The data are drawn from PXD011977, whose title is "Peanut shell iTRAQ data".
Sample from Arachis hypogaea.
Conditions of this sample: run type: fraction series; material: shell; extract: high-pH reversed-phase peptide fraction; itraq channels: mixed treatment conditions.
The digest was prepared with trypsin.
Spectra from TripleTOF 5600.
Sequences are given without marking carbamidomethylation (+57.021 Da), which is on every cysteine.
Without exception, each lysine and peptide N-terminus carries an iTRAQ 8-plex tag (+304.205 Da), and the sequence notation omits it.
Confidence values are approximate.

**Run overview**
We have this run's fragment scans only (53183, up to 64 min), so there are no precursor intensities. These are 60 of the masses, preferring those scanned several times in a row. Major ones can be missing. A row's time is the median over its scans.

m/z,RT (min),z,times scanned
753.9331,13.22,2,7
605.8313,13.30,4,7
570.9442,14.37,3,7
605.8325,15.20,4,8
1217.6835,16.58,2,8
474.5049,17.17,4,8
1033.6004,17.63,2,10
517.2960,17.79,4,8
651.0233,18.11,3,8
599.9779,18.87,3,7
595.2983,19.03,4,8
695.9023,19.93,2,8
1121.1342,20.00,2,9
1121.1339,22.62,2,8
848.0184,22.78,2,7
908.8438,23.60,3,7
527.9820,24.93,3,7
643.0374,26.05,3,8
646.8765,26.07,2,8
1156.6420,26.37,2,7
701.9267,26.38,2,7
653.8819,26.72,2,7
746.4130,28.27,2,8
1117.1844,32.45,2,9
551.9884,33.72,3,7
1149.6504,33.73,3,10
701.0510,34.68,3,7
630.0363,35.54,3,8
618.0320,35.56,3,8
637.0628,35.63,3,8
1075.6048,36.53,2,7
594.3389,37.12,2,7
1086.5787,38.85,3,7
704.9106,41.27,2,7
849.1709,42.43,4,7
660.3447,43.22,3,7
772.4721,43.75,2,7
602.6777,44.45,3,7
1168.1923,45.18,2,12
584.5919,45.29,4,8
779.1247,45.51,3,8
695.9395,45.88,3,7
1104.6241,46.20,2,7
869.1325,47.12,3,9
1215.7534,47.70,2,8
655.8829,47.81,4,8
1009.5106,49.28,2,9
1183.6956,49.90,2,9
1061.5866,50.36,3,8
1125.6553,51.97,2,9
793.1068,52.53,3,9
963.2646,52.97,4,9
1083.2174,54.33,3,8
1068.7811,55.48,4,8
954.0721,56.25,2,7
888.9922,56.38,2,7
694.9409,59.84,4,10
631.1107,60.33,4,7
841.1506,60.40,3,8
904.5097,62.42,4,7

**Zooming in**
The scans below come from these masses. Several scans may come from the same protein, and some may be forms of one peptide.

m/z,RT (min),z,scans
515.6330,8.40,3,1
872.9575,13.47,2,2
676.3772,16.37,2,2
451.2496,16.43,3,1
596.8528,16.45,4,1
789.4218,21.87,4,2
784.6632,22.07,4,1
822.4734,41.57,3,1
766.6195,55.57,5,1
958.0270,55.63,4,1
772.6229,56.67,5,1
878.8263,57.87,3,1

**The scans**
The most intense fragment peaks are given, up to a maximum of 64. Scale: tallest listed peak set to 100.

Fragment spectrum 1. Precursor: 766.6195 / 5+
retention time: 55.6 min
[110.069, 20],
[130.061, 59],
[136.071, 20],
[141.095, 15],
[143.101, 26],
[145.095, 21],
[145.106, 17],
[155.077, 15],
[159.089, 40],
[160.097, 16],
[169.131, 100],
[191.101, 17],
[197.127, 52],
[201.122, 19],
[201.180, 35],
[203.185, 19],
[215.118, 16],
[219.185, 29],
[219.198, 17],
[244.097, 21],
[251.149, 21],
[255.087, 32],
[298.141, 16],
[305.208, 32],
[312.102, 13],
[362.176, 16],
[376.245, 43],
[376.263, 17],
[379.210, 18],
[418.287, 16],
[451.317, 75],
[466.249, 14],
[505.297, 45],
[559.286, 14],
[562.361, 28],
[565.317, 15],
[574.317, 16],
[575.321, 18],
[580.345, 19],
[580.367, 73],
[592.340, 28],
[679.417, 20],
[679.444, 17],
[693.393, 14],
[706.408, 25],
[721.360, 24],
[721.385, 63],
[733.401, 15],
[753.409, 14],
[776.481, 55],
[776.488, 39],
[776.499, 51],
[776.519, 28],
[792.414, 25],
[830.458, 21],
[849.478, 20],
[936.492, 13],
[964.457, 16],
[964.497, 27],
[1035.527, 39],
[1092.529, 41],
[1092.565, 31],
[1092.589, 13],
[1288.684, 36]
Matches:
  AESEAGDAGPVVTEVDIQHIVSSWTGIPVEK (90%)
Source protein: UVR domain-containing protein (Ahy_B03g063911, A0A444ZYU1)
Fragment ions:
110.069 → imm. H
159.089 → imm. W
376.245 → b1
379.210 → int. IQH
451.317 → y1
505.297 → b2
562.361 → y2-18
574.317 → b3-18
580.367 → y2
679.417 → y3
721.360 → b4
776.481 → y4
792.414 → b5
964.457 → b7
1092.529 → b9

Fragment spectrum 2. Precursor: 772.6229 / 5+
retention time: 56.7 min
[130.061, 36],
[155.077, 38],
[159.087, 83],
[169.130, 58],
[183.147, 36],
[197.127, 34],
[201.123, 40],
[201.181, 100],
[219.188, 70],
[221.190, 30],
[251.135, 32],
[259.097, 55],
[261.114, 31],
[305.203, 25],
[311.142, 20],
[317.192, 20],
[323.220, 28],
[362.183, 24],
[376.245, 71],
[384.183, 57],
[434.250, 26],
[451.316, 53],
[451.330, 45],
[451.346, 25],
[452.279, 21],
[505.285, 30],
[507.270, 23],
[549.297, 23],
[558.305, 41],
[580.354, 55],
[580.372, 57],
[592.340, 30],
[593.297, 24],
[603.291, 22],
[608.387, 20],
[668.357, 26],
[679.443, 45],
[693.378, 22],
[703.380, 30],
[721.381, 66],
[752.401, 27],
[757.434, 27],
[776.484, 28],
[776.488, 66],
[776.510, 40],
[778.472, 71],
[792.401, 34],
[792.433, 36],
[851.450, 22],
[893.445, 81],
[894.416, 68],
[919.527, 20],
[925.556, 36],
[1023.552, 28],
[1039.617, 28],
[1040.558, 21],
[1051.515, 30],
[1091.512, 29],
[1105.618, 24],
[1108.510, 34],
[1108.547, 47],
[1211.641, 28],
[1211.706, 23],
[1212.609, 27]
Matches:
  AESEAGDSGPIVTEVDIQHIVSSWTGIPVEK (60%)
  anything else (40%)
Source protein: a variant or close relative of UVR domain-containing protein (Ahy_B03g063911, A0A444ZYU1), if the peptide is right
Fragment ions:
376.245 → b1
451.316 → y1
505.285 → b2
580.354 → y2
776.484 → y4
792.401 → b5
1108.510 → b9

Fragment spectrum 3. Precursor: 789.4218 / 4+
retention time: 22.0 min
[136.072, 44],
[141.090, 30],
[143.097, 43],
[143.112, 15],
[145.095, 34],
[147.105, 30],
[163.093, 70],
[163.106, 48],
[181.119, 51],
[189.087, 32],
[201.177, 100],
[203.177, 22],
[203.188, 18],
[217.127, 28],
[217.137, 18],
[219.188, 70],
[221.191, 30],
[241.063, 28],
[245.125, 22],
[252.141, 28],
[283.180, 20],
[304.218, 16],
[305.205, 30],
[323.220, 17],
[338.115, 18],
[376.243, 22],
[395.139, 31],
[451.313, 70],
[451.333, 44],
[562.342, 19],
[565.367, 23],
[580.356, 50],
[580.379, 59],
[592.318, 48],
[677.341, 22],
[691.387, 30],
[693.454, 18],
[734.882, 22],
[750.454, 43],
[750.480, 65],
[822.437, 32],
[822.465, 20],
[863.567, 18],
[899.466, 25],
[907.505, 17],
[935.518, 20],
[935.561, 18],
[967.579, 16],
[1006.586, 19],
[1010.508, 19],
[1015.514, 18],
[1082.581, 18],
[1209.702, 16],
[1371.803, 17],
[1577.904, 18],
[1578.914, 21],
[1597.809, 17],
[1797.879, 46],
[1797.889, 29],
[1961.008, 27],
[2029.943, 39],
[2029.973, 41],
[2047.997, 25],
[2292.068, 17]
Matches:
  KDDDRDDEAEYSPFLGIEK (99%)
Source protein: Coatomer subunit gamma (Ahy_A03g016545, A0A445E3K4)
Fragment ions:
451.313 → y1
562.342 → y2-18
580.356 → y2
693.454 → y3
734.882 → b7^2+
750.454 → y4
863.567 → y5
967.579 → b3
1082.581 → b4
1597.809 → b8
1797.879 → b10
2029.943 → b12-18
2047.997 → b12
2292.068 → b14

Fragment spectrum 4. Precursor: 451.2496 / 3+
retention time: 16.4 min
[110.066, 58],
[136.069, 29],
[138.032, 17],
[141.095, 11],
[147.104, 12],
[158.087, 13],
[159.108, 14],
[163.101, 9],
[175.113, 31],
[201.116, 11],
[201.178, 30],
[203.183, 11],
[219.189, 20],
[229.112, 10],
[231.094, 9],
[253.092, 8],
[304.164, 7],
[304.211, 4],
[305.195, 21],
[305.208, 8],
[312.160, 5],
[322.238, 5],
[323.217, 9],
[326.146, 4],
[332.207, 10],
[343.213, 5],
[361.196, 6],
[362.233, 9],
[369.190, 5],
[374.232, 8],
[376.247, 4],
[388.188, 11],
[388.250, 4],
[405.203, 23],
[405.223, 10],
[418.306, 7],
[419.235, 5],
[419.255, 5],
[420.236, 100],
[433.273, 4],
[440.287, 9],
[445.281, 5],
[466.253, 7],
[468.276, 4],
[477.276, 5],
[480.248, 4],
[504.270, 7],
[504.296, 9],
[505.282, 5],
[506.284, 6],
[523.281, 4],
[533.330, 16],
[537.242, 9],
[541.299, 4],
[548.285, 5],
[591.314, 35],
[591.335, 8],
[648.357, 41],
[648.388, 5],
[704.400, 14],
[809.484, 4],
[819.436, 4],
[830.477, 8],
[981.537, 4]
Matches:
  DIDLSVTER (99%)
Source protein: UVR domain-containing protein (Ahy_B03g063911, A0A444ZYU1)
Fragment ions:
304.164 → y2
388.188 → y3-17
420.236 → b1
533.330 → b2
591.314 → y5
648.357 → b3
704.400 → y6
819.436 → y7
830.477 → b5-18

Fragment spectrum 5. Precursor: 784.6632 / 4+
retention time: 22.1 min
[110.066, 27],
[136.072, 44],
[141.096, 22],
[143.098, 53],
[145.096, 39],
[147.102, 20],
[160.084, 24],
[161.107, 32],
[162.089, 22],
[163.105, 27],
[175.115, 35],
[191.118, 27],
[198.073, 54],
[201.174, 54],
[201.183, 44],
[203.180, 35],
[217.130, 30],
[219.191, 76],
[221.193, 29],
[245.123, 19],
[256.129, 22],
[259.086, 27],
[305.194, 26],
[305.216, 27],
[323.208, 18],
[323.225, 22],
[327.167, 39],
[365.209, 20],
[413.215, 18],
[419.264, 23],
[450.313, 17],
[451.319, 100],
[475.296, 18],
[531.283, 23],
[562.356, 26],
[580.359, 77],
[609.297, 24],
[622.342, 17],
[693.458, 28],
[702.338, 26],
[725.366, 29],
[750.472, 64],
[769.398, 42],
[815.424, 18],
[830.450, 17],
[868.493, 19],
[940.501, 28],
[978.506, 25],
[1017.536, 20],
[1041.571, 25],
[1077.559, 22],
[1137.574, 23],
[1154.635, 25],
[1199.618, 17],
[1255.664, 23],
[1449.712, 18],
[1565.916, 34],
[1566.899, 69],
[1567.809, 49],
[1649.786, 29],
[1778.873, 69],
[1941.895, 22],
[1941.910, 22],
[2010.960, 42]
Matches:
  KDDDHDDEAEYSPFLGIEK (90%)
Source protein: Coatomer subunit gamma (Ahy_A03g016545, A0A445E3K4)
Fragment ions:
305.216 → cleaved tag
451.319 → y1
562.356 → y2-18
580.359 → y2
693.458 → y3
725.366 → b7^2+
750.472 → y4
1449.712 → b7
1649.786 → b9
1941.895 → b11

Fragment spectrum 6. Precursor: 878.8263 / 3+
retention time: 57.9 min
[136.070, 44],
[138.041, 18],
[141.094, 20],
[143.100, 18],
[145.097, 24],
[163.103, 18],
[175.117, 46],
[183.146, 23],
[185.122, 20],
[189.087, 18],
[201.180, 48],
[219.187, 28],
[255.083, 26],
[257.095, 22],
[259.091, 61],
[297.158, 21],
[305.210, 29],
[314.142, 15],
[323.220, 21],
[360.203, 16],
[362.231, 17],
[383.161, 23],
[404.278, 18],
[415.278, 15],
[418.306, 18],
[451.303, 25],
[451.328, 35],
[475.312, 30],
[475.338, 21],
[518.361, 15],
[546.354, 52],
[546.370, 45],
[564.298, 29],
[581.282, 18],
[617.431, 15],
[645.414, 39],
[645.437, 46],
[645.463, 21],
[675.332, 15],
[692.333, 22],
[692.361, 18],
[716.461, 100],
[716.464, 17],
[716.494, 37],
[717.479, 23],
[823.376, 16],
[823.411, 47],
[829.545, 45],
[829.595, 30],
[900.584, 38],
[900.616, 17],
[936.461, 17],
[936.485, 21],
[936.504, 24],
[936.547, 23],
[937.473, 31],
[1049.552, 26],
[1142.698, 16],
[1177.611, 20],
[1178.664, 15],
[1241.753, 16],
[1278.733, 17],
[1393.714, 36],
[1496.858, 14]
Matches:
  GLAVAIAQNVDTGAILMQGFANR (99%)
Source protein: Phosphoribosyl-AMP cyclohydrolase domain-containing protein (Ahy_B06g084447, A0A444YRX3)
Fragment ions:
175.117 → y1
305.210 → cleaved tag
360.203 → y3
362.231 → b1
475.312 → b2
518.361 → a3
546.354 → b3
564.298 → y5
617.431 → a4
645.414 → b4
675.332 → y6-17
692.361 → y6
716.461 → b5
823.376 → y7
829.545 → b6
900.584 → b7
936.461 → y8
1049.552 → y9
1142.698 → b9
1177.611 → y11
1241.753 → b10
1393.714 → y13
1496.858 → b13-18

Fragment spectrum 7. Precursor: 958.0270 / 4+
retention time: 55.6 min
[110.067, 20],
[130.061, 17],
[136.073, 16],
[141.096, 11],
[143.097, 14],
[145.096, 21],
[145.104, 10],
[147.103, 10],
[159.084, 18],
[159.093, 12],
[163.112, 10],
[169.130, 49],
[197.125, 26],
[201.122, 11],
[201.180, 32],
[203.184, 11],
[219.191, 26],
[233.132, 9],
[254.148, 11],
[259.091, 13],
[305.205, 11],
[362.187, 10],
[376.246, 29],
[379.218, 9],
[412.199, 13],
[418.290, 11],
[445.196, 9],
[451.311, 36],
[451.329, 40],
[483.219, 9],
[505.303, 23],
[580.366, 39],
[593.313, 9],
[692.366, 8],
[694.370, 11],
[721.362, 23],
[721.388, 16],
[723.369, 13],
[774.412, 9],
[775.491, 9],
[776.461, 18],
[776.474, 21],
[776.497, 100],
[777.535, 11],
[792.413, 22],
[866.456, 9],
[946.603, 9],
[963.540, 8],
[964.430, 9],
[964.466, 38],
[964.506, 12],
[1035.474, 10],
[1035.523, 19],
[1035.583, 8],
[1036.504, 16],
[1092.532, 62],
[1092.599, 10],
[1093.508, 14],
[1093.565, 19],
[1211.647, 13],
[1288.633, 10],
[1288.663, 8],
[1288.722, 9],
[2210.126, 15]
Same neutral mass as scan 1, at another charge and at about the same time. Shared peaks include that scan's b2, b4, b5, b7, b9, y1, y2 and y4.
Matches:
  AESEAGDAGPVVTEVDIQHIVSSWTGIPVEK (90%)
Source protein: UVR domain-containing protein (Ahy_B03g063911, A0A444ZYU1)
Fragment ions:
159.093 → imm. W
376.246 → b1
445.196 → int. TEVD
451.311 → y1
505.303 → b2
580.366 → y2
721.362 → b4
774.412 → b5-18
776.474 → y4
792.413 → b5
946.603 → y6
964.466 → b7
1035.474 → b8
1092.532 → b9
1211.647 → b21^2+
1288.633 → b11
2210.126 → b19

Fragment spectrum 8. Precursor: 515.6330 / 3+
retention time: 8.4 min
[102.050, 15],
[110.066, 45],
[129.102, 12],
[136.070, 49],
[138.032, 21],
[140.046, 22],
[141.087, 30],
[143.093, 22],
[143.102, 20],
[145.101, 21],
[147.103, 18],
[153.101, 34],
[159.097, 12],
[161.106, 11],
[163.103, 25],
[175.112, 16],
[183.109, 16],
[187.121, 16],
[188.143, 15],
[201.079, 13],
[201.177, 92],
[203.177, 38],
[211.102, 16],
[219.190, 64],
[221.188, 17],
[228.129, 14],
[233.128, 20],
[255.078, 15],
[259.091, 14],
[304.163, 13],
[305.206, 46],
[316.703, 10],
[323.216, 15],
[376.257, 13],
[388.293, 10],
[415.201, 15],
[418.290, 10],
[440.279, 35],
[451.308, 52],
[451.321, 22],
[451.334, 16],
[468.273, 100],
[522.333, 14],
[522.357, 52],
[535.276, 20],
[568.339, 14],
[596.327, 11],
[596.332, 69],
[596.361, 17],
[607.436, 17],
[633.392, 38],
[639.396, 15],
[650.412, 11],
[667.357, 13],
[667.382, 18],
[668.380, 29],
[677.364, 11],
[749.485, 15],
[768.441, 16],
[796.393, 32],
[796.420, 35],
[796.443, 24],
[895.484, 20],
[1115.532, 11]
Matches:
  YQAEVQAK (99%)
Source protein: Peroxisomal adenine nucleotide carrier (Ahy_B09g100083, A0A444XWS1)
Fragment ions:
440.279 → a1
451.321 → y1
468.273 → b1
522.357 → y2
568.339 → a2
596.332 → b2
633.392 → y3-17
650.412 → y3
667.382 → b3
749.485 → y4
796.420 → b4
895.484 → b5

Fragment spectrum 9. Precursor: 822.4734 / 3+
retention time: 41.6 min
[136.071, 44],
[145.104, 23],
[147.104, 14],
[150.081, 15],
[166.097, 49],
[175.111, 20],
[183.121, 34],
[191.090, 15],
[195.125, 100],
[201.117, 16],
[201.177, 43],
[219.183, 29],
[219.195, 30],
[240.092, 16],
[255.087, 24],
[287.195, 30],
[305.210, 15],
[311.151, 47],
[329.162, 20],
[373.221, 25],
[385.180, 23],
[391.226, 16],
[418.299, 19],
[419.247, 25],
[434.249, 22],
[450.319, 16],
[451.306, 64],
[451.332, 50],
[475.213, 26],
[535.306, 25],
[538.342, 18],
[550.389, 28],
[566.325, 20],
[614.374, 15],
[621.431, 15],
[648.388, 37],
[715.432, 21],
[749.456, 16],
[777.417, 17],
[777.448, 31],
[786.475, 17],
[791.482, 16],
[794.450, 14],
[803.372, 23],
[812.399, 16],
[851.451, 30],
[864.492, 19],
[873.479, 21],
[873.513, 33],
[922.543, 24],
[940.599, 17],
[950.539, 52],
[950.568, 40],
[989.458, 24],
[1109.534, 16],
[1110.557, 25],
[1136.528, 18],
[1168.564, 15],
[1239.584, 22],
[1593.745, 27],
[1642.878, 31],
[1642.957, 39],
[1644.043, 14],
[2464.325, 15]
Matches:
  NFIDGVPTFETATFAVK (75%)
  anything else (25%)
Source protein: Pectinesterase (Ahy_B02g057815, A0A445AD75), if the peptide is right
Fragment ions:
538.342 → a2
550.389 → y2
566.325 → b2
621.431 → y3
777.417 → b4-17
794.450 → b4
851.451 → b5
922.543 → a6
940.599 → y6
950.539 → b6
Apparently also in the isolation window: ETIESMDEQNLSATYK [z=3] - b2 535.306, b3 648.388, y3 715.432, y4 786.475, b8 1239.584

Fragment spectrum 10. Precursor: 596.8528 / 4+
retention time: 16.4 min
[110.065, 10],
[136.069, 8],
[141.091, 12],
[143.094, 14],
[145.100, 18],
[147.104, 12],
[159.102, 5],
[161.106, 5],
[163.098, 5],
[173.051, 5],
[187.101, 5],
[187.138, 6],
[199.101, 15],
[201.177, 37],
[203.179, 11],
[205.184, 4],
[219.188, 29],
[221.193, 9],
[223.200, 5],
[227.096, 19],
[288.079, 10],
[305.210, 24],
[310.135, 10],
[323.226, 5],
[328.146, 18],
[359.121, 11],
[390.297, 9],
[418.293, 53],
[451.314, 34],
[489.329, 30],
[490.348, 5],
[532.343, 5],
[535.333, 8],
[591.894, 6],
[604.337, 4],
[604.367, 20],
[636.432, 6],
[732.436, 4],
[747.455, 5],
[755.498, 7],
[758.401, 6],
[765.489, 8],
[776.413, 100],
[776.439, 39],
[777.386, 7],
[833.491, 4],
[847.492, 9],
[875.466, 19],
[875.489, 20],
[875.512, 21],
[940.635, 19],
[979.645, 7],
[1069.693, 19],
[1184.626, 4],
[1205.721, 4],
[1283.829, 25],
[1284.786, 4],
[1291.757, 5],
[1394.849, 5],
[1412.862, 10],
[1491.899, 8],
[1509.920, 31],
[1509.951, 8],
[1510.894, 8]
Matches:
  IAN[Deamidated]GDVPETIEGKK (99%)
Source protein: UVR domain-containing protein (Ahy_B03g063911, A0A444ZYU1)
Fragment ions:
359.121 → int. AN[Deamidated]GD
390.297 → a1
418.293 → b1
451.314 → y1
489.329 → b2
591.894 → y5^2+
604.367 → b3
758.401 → b5-18
776.413 → b5
847.492 → a6
875.466 → b6
940.635 → y3
1069.693 → y4
1184.626 → b9-18
1283.829 → y6
1394.849 → y7-18
1412.862 → y7
1491.899 → y8-18
1509.920 → y8

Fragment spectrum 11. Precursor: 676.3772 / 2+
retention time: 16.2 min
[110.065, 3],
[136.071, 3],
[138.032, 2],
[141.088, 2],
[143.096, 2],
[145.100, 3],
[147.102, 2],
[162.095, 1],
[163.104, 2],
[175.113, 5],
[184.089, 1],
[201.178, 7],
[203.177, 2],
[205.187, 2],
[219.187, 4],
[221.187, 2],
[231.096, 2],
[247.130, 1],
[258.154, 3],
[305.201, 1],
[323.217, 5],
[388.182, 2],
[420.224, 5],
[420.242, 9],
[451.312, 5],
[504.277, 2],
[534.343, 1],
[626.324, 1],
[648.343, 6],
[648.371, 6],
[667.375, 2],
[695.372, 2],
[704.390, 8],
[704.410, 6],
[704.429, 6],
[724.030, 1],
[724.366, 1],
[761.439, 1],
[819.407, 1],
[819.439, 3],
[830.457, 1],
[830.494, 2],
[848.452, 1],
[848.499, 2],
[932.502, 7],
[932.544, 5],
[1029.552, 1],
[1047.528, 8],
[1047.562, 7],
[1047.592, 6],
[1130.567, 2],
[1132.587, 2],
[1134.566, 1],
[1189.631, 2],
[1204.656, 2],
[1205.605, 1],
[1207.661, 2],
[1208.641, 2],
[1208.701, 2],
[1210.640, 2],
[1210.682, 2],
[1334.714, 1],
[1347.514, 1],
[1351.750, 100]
Same neutral mass as scan 4, at another charge and at about the same time. The peaks in common include that scan's b1, b3 and y6.
Matches:
  DIDLSVTER (90%)
Source protein: UVR domain-containing protein (Ahy_B03g063911, A0A444ZYU1)
Fragment ions:
388.182 → y3-17
420.242 → b1
504.277 → y4
648.343 → b3
667.375 → precursor-18^2+
704.390 → y6
761.439 → b4
819.407 → y7
830.457 → b5-18
848.452 → b5
932.502 → y8

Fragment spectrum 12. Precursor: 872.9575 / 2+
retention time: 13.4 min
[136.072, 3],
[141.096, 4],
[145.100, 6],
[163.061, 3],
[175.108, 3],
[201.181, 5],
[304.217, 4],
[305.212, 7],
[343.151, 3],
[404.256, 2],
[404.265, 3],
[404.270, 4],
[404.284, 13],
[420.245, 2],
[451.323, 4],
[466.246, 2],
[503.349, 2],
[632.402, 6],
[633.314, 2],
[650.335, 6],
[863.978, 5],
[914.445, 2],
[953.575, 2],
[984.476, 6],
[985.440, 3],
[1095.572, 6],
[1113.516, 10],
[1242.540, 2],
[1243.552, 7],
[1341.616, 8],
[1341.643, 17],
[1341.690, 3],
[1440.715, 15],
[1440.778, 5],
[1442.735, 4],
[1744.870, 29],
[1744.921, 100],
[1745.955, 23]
Matches:
  VVEEGYNPSYGAR (99%)
Source protein: UVR domain-containing protein (Ahy_B03g063911, A0A444ZYU1)
Fragment ions:
404.284 → b1
466.246 → y4
503.349 → b2
632.402 → b3
633.314 → y6-17
650.335 → y6
984.476 → y9
1095.572 → b7
1113.516 → y10
1242.540 → y11
1341.616 → y12
1442.735 → b10

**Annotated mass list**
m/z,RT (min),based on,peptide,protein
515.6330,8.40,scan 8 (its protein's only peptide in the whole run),YQAEVQAK,Peroxisomal adenine nucleotide carrier (A0A444XWS1) (rests on one peptide)
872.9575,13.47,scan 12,VVEEGYNPSYGAR,UVR domain-containing protein (A0A444ZYU1)
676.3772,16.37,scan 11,DIDLSVTER,UVR domain-containing protein (A0A444ZYU1)
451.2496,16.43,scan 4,DIDLSVTER,UVR domain-containing protein (A0A444ZYU1)
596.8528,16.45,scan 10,IAN[Deamidated]GDVPETIEGKK,UVR domain-containing protein (A0A444ZYU1)
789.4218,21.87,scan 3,KDDDRDDEAEYSPFLGIEK,Coatomer subunit gamma (A0A445E3K4)
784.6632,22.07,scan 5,KDDDHDDEAEYSPFLGIEK,Coatomer subunit gamma (A0A445E3K4)
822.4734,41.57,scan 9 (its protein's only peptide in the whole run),NFIDGVPTFETATFAVK (uncertain),"Pectinesterase (A0A445AD75), if the peptide is right (rests on one peptide)"
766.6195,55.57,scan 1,AESEAGDAGPVVTEVDIQHIVSSWTGIPVEK,UVR domain-containing protein (A0A444ZYU1)
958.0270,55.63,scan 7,AESEAGDAGPVVTEVDIQHIVSSWTGIPVEK,UVR domain-containing protein (A0A444ZYU1)
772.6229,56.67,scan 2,AESEAGDSGPIVTEVDIQHIVSSWTGIPVEK (uncertain),"a variant or close relative of UVR domain-containing protein (A0A444ZYU1), if the peptide is right"
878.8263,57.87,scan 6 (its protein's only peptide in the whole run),GLAVAIAQNVDTGAILMQGFANR,Phosphoribosyl-AMP cyclohydrolase domain-containing protein (A0A444YRX3) (rests on one peptide)

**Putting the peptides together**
- Scans 1, 4, 7, 10, 11 and 12: 4 peptides of UVR domain-containing protein (Ahy_B03g063911, A0A444ZYU1). These scans cover residues 174-187, 475-505, 756-764 and 769-781 of its 839 residues. Scan 2 may belong here too.
- Scans 3 and 5: 2 peptides of Coatomer subunit gamma (Ahy_A03g016545, A0A445E3K4). These scans cover residues 8-26 and 906-924 of its 1768 residues.